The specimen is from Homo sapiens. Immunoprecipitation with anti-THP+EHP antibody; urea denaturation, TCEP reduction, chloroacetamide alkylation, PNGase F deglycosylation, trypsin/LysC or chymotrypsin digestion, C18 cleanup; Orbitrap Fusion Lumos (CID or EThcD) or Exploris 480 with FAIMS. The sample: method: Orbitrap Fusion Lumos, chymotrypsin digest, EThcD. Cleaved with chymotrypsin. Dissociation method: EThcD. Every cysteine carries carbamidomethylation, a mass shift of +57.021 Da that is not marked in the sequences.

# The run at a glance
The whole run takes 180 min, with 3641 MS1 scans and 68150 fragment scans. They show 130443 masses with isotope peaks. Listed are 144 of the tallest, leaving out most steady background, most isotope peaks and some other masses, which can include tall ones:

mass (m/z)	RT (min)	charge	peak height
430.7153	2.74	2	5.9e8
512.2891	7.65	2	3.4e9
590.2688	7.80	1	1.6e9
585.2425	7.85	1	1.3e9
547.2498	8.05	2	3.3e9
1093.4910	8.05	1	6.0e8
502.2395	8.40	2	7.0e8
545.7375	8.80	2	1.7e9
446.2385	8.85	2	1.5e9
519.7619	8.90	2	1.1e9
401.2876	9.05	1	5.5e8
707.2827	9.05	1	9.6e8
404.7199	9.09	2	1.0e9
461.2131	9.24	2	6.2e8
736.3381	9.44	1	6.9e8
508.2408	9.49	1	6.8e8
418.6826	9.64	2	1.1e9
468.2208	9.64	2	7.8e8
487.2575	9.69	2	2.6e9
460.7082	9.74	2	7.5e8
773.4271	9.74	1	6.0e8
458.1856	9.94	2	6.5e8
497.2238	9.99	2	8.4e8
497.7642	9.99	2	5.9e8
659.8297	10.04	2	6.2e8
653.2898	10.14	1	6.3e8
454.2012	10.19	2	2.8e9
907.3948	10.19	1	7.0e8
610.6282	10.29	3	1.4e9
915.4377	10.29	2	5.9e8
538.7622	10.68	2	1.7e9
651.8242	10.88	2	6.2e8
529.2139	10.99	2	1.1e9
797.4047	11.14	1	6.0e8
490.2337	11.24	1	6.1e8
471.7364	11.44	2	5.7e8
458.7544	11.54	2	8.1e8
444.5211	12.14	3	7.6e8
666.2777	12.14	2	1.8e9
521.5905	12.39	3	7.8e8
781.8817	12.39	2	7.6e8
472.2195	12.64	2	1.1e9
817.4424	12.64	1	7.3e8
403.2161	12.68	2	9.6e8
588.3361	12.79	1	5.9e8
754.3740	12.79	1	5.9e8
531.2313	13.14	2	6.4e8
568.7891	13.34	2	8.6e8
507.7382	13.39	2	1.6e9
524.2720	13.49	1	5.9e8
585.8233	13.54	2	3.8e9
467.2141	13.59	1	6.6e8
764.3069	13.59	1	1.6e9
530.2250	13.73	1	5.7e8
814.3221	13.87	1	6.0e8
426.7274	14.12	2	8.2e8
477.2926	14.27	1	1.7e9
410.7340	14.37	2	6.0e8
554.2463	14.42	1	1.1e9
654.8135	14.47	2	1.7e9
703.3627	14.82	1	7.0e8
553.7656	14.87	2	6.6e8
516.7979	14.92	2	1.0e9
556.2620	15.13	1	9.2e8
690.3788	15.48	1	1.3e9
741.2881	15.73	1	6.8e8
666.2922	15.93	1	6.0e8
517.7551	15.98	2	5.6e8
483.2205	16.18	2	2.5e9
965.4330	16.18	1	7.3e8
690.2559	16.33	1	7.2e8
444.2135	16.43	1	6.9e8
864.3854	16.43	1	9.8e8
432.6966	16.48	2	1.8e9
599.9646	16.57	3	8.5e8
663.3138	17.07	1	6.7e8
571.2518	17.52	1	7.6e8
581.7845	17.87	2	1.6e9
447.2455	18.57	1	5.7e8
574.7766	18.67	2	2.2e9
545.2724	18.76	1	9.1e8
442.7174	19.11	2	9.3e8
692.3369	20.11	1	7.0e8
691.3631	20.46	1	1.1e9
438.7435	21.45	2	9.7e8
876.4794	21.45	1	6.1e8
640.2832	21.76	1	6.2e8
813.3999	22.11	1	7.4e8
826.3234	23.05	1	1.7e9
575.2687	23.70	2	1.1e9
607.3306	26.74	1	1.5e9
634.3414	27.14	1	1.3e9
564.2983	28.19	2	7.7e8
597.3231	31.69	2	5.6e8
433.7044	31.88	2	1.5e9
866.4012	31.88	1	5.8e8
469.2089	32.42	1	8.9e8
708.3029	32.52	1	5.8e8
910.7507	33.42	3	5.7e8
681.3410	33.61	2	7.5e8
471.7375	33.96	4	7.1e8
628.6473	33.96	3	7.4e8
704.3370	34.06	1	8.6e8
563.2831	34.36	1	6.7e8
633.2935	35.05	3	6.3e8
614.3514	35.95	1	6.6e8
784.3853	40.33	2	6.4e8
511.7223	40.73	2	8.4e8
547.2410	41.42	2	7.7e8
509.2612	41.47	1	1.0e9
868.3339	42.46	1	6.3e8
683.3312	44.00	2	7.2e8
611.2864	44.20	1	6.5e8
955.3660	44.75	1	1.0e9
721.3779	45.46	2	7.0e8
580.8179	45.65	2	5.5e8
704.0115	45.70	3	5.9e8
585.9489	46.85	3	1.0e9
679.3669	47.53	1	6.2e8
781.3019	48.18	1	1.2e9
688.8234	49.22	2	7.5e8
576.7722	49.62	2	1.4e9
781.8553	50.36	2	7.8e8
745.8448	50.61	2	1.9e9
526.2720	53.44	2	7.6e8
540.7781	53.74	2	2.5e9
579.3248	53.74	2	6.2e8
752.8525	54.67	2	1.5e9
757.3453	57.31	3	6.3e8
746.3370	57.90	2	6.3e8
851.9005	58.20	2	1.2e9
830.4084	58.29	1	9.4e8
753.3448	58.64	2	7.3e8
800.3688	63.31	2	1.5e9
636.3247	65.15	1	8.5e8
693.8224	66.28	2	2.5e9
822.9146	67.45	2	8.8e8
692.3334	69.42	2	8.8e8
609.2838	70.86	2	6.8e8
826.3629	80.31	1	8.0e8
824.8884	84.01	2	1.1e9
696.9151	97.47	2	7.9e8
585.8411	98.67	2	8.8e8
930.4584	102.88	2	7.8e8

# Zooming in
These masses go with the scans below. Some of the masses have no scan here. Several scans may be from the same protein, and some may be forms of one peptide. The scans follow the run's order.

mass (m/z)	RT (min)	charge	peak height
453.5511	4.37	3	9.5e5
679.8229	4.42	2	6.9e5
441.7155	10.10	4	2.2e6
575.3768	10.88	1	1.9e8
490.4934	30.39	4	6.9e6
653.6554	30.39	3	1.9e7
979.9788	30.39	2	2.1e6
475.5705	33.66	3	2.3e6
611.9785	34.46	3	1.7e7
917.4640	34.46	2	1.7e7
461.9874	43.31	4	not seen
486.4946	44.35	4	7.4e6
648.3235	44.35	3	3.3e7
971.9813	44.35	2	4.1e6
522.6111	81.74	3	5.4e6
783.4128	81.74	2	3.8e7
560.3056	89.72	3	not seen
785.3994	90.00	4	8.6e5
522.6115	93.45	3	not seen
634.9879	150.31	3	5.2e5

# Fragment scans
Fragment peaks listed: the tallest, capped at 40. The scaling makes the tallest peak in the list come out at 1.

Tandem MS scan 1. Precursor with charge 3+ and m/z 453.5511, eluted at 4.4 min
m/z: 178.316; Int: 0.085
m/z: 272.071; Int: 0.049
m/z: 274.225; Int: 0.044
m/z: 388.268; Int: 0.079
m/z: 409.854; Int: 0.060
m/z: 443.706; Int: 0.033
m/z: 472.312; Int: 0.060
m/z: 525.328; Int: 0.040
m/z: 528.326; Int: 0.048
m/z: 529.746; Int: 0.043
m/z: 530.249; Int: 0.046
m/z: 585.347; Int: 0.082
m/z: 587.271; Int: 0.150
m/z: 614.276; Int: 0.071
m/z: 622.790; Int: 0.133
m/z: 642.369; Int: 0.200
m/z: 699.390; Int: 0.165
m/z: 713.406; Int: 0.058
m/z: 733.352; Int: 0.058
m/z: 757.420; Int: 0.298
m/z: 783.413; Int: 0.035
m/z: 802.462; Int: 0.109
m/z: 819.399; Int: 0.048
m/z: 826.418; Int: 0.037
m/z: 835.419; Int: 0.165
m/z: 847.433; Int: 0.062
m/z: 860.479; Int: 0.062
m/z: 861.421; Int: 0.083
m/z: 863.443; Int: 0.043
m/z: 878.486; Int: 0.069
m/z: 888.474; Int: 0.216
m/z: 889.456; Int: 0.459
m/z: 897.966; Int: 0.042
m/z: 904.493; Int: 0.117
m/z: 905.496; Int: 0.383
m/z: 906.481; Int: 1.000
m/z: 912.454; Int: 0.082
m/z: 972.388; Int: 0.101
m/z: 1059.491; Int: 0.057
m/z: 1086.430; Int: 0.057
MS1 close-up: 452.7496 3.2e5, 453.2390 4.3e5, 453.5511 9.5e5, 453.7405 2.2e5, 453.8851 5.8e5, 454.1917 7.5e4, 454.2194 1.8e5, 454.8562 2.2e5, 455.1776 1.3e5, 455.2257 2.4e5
Ranked matches:
#1 KKNHEEEM[Oxidation]NAL 99%
Source protein: Keratin, type I cytoskeletal 14 (KRT14, P02533) (or a close relative), a common contaminant
Peak assignments:
972.39  z8
1086.43  z9
614.28  b10++
274.23  c2
388.27  c3
525.33  c4
783.41  c6
912.45  c7
1059.49  c8
530.25  c8++
587.27  c9++
622.79  c10++

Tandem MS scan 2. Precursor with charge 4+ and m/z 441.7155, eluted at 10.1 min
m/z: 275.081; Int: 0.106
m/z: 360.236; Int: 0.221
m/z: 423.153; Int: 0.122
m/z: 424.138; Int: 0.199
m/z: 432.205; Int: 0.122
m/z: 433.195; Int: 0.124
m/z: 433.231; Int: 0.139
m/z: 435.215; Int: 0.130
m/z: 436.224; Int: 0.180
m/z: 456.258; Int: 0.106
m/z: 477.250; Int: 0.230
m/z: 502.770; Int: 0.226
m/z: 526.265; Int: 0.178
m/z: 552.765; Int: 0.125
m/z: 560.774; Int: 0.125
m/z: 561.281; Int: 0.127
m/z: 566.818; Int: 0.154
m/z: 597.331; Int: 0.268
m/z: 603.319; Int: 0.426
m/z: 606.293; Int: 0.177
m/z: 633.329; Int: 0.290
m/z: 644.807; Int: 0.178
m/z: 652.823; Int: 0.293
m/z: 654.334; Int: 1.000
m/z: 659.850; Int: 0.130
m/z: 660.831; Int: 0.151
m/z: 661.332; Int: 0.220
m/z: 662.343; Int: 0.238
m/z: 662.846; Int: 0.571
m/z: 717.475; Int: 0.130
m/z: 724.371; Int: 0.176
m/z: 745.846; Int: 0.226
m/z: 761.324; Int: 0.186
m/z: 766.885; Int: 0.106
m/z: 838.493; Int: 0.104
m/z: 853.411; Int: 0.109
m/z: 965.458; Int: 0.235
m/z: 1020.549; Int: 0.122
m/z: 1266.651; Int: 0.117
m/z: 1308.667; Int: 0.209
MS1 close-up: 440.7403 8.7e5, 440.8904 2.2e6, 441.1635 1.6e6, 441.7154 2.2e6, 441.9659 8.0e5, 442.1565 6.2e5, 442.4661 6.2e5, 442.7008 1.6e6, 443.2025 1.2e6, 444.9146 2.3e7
Ranked matches:
#1 EKMAEKNRKDAEEW 99%
Source protein: Keratin, type I cytoskeletal 14 (KRT14, P02533) (or a close relative), a common contaminant
Peak assignments:
652.82  y10++
761.32  z6
644.81  z10++
745.85  z12++
477.25  c4
606.29  c5
502.77  c8++
566.82  c9++
659.85  c11++
724.37  c12++
526.27  c13+++

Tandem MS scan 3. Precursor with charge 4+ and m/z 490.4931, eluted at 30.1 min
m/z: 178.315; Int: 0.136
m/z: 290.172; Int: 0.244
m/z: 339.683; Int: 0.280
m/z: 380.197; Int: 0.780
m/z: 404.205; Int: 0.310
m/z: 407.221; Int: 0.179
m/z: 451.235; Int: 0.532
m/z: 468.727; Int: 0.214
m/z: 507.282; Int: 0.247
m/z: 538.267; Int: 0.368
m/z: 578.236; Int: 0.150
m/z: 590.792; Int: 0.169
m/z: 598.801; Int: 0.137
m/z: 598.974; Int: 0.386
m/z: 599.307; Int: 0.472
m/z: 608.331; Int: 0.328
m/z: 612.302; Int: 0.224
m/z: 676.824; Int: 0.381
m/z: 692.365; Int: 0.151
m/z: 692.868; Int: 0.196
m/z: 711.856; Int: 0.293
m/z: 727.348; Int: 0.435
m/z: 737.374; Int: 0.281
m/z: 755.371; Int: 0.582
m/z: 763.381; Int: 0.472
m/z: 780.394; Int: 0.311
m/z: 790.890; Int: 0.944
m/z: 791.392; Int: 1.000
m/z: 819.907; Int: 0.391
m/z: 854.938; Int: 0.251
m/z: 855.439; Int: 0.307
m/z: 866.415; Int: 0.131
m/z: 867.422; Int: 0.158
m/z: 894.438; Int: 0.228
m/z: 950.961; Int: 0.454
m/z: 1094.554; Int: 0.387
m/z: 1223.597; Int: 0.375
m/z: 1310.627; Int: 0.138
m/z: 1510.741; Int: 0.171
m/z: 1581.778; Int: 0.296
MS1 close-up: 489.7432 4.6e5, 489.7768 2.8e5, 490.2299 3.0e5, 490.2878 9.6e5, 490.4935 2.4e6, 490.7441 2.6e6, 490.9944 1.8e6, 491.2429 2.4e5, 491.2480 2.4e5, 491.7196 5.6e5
Ranked matches:
#1 SM[Oxidation]KASLENSLEETKGRY 99%
Source protein: Keratin, type I cytoskeletal 14 (KRT14, P02533) (or a close relative), a common contaminant
Peak assignments:
598.80  y10++
507.28  z4
608.33  z5
737.37  z6
866.42  z7
590.79  z10++
711.86  z12++
755.37  z13++
790.89  z14++
854.94  z15++
380.20  c3
451.24  c4
538.27  c5
780.39  c7
894.44  c8
1094.55  c10
1223.60  c11
612.30  c11++
676.82  c12++
727.35  c13++
1581.78  c14
791.39  c14++
819.91  c15++
598.97  c16+++
867.42  z7+H
1310.63  z11+H
1510.74  z13+H
599.31  c16+++ M+1
855.44  z15++ M+1

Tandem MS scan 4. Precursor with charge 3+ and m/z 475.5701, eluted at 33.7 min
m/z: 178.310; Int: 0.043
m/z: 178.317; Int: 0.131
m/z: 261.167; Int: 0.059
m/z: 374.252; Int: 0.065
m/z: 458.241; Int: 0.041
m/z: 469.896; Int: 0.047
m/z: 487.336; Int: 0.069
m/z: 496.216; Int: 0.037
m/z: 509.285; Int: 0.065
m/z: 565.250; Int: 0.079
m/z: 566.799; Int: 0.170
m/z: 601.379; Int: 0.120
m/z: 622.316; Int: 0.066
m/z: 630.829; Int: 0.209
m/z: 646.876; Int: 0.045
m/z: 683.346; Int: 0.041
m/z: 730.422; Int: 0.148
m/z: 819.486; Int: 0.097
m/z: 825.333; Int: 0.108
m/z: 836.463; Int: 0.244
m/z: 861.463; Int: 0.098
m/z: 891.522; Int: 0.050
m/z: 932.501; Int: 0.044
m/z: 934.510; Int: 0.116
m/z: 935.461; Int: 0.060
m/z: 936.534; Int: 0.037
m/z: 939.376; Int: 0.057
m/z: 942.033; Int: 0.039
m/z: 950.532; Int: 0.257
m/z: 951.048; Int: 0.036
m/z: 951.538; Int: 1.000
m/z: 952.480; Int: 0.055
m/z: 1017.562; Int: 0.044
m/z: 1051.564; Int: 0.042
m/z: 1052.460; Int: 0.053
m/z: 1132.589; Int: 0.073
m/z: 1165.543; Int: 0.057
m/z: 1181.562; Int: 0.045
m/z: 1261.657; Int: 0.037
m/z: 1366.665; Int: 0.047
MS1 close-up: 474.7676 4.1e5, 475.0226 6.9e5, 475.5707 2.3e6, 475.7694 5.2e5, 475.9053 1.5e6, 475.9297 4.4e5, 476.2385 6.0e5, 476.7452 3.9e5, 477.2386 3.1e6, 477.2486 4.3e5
Ranked matches:
#1 SRILNEMRDQY 99%
Source protein: Keratin, type I cytoskeletal 14 (KRT14, P02533) (or a close relative), a common contaminant
Peak assignments:
1181.56  y9
565.25  z4
825.33  z6
939.38  z7
1052.46  z8
1165.54  z9
622.32  b10++
261.17  c2
374.25  c3
487.34  c4
601.38  c5
730.42  c6
861.46  c7
1017.56  c8
509.29  c8++
1132.59  c9
566.80  c9++
630.83  c10++
469.90  parent-NH3+++

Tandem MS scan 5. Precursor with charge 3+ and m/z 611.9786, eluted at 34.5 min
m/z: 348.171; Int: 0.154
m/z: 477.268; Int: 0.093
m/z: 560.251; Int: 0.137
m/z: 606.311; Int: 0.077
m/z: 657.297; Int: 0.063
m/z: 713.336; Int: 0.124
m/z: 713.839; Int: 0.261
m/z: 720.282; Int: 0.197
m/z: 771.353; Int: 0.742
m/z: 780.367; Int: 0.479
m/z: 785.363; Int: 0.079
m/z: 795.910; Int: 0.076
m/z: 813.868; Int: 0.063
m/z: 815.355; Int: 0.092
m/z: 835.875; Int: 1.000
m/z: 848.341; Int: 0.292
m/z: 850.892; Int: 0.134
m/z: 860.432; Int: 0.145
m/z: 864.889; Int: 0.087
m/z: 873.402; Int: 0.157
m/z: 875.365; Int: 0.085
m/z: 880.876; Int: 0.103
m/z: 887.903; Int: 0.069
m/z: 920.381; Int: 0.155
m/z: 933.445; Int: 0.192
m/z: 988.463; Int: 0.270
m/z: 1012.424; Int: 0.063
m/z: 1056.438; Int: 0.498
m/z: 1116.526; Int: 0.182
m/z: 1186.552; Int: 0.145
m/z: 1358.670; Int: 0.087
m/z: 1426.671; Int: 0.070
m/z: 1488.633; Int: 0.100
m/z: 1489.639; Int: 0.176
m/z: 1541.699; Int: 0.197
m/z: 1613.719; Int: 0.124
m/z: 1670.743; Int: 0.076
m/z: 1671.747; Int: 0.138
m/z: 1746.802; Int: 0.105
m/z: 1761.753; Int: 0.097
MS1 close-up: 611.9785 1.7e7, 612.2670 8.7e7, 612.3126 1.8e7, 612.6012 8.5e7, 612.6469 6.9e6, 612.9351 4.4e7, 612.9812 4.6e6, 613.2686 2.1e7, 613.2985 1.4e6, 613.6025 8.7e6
Ranked matches:
#1 TKTEELNREVATNSEL 90%
Source protein: Keratin, type I cytoskeletal 14 (KRT14, P02533) (or a close relative), a common contaminant
Peak assignments:
1358.67  z12
477.27  c4
606.31  c5
795.91  c14++
860.43  c15++

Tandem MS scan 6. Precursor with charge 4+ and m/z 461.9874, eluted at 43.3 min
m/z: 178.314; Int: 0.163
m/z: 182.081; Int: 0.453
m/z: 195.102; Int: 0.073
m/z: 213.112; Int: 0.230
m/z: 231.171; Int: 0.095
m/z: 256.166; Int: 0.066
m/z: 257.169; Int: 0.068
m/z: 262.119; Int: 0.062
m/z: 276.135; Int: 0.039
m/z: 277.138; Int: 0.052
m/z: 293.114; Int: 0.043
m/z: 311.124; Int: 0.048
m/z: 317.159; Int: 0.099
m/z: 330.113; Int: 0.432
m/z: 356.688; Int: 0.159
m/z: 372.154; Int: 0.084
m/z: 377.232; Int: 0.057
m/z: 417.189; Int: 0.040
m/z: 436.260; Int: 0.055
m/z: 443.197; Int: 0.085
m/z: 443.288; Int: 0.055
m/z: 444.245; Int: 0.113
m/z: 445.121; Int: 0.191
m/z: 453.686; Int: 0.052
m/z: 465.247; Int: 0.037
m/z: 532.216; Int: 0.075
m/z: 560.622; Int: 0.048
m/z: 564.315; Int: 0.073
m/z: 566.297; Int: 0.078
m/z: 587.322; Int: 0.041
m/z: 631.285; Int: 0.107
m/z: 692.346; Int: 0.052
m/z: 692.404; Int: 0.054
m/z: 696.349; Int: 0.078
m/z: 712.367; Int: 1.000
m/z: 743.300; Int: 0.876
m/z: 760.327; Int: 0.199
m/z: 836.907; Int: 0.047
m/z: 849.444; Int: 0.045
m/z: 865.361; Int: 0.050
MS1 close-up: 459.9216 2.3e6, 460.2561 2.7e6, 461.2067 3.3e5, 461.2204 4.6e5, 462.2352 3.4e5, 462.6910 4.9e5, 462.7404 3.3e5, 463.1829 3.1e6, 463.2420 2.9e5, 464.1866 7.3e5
Ranked matches:
#1 RRLLEGEDAHLSSSQF 60%
Source protein: Keratin, type I cytoskeletal 14 (KRT14, P02533) (or a close relative), a common contaminant, if the peptide is right
Peak assignments:
836.91  z15++
560.62  b15+++
436.26  c7++
566.30  c15+++
276.14  y2-H2O

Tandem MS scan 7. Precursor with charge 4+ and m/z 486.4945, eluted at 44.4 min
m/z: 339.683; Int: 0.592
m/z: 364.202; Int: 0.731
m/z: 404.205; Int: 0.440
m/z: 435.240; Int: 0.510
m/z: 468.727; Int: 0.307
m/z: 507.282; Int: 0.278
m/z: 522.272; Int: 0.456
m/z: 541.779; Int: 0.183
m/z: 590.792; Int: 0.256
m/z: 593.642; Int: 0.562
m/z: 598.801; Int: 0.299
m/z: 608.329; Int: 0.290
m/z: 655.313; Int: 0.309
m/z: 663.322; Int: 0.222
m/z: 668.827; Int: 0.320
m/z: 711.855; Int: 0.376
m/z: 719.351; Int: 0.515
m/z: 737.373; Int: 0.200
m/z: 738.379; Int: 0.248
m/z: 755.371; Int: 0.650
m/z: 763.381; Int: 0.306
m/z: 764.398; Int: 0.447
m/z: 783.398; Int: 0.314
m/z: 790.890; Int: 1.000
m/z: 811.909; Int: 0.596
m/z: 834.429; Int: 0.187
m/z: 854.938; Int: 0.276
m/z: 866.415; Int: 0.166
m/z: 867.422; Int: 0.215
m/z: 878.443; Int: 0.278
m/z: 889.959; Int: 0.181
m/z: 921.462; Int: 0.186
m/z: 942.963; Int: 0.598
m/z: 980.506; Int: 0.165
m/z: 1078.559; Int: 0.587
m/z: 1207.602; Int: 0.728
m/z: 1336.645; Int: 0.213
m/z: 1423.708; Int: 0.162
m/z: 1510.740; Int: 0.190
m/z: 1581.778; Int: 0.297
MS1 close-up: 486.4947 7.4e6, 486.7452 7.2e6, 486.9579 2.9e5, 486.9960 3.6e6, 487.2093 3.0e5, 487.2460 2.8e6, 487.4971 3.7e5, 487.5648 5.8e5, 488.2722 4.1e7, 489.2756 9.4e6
Against scan 3, this peptide measures about 15.99 Da lighter. Shared peaks include scan 3's z5, z6, z7, z10++, z12++, z13++, z14++ and z15++. Moved by the same mass: that scan's c3 to 364.20, c4 to 435.24, c5 to 522.27, c7 to 764.40, c8 to 878.44.
Ranked matches:
#1 SMKASLENSLEETKGRY 99%
Source protein: Keratin, type I cytoskeletal 14 (KRT14, P02533) (or a close relative), a common contaminant
Peak assignments:
541.78  y9++
598.80  y10++
663.32  y11++
763.38  y13++
507.28  z4
608.33  z5
737.37  z6
866.42  z7
590.79  z10++
655.31  z11++
711.86  z12++
755.37  z13++
790.89  z14++
854.94  z15++
364.20  c3
435.24  c4
522.27  c5
764.40  c7
878.44  c8
1078.56  c10
1207.60  c11
1336.65  c12
668.83  c12++
719.35  c13++
783.40  c14++
811.91  c15++
889.96  c16++
593.64  c16+++
738.38  z6+H
867.42  z7+H
980.51  z8+H
1423.71  z12+H
1510.74  z13+H
1581.78  z14+H

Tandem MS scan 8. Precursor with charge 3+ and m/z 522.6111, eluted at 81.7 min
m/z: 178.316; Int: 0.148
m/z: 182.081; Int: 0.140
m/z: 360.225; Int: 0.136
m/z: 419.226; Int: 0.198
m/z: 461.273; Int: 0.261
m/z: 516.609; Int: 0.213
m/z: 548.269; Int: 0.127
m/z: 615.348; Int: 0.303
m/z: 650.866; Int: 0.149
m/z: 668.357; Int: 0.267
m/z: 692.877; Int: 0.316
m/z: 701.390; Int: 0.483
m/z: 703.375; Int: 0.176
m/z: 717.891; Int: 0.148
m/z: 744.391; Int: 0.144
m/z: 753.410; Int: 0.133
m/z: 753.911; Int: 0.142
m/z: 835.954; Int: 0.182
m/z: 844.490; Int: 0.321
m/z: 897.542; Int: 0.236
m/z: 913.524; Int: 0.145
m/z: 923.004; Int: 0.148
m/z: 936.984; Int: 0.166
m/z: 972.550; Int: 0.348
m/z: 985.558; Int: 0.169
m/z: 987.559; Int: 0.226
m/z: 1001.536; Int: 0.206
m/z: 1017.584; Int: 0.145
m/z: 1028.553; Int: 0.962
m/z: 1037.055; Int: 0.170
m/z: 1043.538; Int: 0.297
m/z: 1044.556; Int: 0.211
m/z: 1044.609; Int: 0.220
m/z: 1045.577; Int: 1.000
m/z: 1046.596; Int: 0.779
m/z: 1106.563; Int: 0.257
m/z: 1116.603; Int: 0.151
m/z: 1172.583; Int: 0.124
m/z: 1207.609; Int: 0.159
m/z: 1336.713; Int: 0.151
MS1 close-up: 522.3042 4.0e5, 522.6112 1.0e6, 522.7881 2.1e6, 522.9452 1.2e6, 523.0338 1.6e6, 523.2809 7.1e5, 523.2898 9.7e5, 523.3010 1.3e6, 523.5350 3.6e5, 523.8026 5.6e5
Ranked matches:
#1 DVKTRLEQEIATY 99%
Source protein: Keratin, type I cytoskeletal 14 (KRT14, P02533) (or a close relative), a common contaminant
Peak assignments:
182.08  y1
1106.56  z9
1207.61  z10
668.36  z11++
717.89  z12++
692.88  b12++
360.23  c3
461.27  c4
987.56  c8
1116.60  c9
615.35  c10++
650.87  c11++
701.39  c12++
1336.71  z11+H
516.61  parent-H2O+++

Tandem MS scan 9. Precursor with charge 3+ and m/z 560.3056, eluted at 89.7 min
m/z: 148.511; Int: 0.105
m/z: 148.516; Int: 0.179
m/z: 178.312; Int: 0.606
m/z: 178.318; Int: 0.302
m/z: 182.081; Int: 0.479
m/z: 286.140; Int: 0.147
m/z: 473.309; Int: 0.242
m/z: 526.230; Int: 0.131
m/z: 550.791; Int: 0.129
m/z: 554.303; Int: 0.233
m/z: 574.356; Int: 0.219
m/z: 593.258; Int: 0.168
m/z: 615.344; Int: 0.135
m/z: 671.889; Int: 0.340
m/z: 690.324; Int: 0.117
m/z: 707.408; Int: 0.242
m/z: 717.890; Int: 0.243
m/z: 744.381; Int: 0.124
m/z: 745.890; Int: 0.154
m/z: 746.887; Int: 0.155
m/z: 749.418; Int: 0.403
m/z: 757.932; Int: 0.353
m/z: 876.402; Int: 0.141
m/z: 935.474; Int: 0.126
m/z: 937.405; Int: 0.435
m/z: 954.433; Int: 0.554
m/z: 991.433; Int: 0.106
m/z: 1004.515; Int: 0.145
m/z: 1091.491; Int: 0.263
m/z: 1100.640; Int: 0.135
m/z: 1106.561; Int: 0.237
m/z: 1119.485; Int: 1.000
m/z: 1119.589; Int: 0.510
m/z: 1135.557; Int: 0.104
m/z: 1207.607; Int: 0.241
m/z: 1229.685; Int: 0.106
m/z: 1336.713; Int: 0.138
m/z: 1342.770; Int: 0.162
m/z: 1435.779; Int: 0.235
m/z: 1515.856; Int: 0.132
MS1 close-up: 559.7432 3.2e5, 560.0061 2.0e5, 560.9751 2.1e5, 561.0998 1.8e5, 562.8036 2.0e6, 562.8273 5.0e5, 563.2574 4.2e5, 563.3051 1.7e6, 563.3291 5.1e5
Relative to scan 8, the neutral mass is about 113.08 Da heavier. Recurring here: that scan's y1, z9, z10 and z12++. Moved by the same mass, divided by the ion's charge: scan 8's b12++ to 749.42 (b13++ here), c3 to 473.31 (c4 here), c4 to 574.36 (c5 here), c8 to 1100.64 (c9 here), c9 to 1229.69 (c10 here).
Ranked matches:
#1 LDVKTRLEQEIATY 99%
Source protein: Keratin, type I cytoskeletal 14 (KRT14, P02533) (or a close relative), a common contaminant
Peak assignments:
182.08  y1
1106.56  z9
1207.61  z10
717.89  z12++
749.42  b13++
473.31  c4
574.36  c5
1100.64  c9
1229.69  c10
615.34  c10++
1342.77  c11
671.89  c11++
707.41  c12++
757.93  c13++
1336.71  z11+H
1435.78  z12+H
554.30  parent-H2O+++

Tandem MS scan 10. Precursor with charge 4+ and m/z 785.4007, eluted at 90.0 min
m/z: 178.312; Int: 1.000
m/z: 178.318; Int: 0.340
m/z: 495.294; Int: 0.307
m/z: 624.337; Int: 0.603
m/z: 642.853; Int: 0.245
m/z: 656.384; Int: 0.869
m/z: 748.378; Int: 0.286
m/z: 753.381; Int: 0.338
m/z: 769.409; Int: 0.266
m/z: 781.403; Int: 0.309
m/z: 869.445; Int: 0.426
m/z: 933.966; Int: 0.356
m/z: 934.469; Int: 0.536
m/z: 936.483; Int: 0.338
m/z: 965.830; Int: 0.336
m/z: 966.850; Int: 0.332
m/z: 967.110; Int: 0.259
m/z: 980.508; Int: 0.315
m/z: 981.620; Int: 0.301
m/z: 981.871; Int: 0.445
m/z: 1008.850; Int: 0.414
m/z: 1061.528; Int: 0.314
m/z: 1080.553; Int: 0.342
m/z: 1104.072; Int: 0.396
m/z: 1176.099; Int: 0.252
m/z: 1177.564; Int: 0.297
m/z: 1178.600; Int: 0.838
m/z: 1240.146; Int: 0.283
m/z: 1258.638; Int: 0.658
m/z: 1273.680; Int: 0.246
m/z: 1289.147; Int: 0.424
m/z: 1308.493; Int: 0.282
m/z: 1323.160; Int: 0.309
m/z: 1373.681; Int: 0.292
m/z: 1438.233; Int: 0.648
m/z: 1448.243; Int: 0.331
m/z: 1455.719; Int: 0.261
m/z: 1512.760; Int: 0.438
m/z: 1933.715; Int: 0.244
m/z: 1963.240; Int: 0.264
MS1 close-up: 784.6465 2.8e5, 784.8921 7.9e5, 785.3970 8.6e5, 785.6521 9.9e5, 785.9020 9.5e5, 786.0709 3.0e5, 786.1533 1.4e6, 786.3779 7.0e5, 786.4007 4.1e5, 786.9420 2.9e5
Ranked matches:
#1 FTKTEELNREVATNSELVQSGKSEISEL 90%
Source protein: Keratin, type I cytoskeletal 14 (KRT14, P02533) (or a close relative), a common contaminant
Peak assignments:
1061.53  z10
1273.68  z12
1080.55  z20++
1258.64  z23++
1323.16  z24++
1373.68  z25++
495.29  c4
624.34  c5
753.38  c6
980.51  c8
869.45  c15++
933.97  c16++
1104.07  c19++
1176.10  c21++
1240.15  c22++
1448.24  c26++
965.83  c26+++
1512.76  c27++
1008.85  c27+++
934.47  z9+H

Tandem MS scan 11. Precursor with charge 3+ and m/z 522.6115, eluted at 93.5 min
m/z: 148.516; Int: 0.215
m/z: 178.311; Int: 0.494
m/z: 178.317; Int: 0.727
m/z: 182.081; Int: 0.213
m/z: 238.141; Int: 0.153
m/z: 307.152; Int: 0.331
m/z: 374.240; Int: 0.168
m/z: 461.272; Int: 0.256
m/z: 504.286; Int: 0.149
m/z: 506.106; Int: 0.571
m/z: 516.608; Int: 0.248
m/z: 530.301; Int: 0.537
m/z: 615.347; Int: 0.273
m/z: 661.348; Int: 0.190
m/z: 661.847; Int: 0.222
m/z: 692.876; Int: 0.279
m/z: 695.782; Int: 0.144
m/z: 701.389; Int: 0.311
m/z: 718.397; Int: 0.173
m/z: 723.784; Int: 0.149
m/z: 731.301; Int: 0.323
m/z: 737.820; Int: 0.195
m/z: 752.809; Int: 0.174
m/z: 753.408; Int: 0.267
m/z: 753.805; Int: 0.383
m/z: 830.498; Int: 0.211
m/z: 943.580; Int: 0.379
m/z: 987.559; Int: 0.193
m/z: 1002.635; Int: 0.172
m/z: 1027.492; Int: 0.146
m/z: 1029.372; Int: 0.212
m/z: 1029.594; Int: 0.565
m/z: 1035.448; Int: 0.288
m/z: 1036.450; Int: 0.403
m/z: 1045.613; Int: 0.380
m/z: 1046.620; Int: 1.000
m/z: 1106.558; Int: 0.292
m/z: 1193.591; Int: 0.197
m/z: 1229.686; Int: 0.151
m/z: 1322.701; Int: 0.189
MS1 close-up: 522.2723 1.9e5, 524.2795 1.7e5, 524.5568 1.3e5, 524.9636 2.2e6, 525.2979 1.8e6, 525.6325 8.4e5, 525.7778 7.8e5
Same precursor as scan 8, but 12 min later. The peaks in common include that scan's b12++, c4, c8, c10++, c12++, y1 and z9.
Ranked matches:
#1 DVKTRLEQEIATY 90%
Source protein: Keratin, type I cytoskeletal 14 (KRT14, P02533) (or a close relative), a common contaminant
Peak assignments:
182.08  y1
1106.56  z9
692.88  b12++
461.27  c4
987.56  c8
1229.69  c10
615.35  c10++
701.39  c12++
516.61  parent-H2O+++

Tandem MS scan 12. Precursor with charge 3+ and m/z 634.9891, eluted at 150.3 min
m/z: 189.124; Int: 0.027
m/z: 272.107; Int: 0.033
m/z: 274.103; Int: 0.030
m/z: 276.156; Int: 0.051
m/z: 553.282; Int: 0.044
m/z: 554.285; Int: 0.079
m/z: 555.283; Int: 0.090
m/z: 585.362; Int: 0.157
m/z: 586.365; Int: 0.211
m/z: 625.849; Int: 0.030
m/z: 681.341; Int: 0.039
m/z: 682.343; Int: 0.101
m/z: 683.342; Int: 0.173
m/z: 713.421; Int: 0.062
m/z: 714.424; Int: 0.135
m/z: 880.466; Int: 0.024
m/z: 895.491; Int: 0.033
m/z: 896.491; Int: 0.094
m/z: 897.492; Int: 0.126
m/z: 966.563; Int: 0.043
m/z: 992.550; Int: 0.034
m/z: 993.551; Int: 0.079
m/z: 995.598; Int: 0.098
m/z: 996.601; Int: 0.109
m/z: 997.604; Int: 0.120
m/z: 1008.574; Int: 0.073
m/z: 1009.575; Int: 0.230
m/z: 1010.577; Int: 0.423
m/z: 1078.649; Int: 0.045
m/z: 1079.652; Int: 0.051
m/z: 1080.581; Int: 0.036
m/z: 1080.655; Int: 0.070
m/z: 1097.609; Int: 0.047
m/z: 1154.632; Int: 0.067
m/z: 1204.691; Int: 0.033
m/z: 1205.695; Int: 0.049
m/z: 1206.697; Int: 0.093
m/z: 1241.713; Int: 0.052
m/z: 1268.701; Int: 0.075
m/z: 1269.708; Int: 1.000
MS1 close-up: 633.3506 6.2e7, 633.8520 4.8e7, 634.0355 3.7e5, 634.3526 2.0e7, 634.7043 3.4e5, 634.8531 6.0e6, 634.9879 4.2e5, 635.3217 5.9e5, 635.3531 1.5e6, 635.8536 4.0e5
Ranked matches:
#1 AQIQEM[Oxidation]IGSVEEQLAQL 45%
Source protein: Keratin, type I cytoskeletal 14 (KRT14, P02533) (or a close relative), a common contaminant, if the peptide is right
Peak assignments: no ion series assigned

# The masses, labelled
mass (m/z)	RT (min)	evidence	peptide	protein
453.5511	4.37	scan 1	KKNHEEEM[Oxidation]NAL	KRT14 (or a close relative), a contaminant
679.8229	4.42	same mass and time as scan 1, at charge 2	KKNHEEEM[Oxidation]NAL	KRT14 (or a close relative), a contaminant
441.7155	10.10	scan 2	EKMAEKNRKDAEEW	KRT14 (or a close relative), a contaminant
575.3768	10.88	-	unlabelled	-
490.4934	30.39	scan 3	SM[Oxidation]KASLENSLEETKGRY	KRT14 (or a close relative), a contaminant
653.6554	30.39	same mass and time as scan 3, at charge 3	SM[Oxidation]KASLENSLEETKGRY	KRT14 (or a close relative), a contaminant
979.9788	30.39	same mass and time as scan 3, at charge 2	SM[Oxidation]KASLENSLEETKGRY	KRT14 (or a close relative), a contaminant
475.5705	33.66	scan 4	SRILNEMRDQY	KRT14 (or a close relative), a contaminant
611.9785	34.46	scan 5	TKTEELNREVATNSEL	KRT14 (or a close relative), a contaminant
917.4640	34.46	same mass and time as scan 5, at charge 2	TKTEELNREVATNSEL	KRT14 (or a close relative), a contaminant
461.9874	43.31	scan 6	RRLLEGEDAHLSSSQF (uncertain)	KRT14 (or a close relative), a contaminant, if the peptide is right
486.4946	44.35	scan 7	SMKASLENSLEETKGRY	KRT14 (or a close relative), a contaminant
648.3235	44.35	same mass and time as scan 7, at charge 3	SMKASLENSLEETKGRY	KRT14 (or a close relative), a contaminant
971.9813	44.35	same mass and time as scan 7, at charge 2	SMKASLENSLEETKGRY	KRT14 (or a close relative), a contaminant
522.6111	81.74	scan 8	DVKTRLEQEIATY	KRT14 (or a close relative), a contaminant
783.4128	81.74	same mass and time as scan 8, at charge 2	DVKTRLEQEIATY	KRT14 (or a close relative), a contaminant
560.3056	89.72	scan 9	LDVKTRLEQEIATY	KRT14 (or a close relative), a contaminant
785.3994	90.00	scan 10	FTKTEELNREVATNSELVQSGKSEISEL	KRT14 (or a close relative), a contaminant
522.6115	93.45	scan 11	DVKTRLEQEIATY	KRT14 (or a close relative), a contaminant
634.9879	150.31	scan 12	AQIQEM[Oxidation]IGSVEEQLAQL (only a guess)	KRT14 (or a close relative), a contaminant, if the peptide is right

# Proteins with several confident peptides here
- Scans 1, 2, 3, 4, 5, 7, 8, 9, 10 and 11: 8 peptides of Keratin, type I cytoskeletal 14 (KRT14, P02533), a common contaminant. These scans cover residues 250-260, 281-305, 307-334, 350-366 and 402-415 of its 472 residues. 5 of the peptides could also come from a close relative. Scans 6 and 12 may belong here too.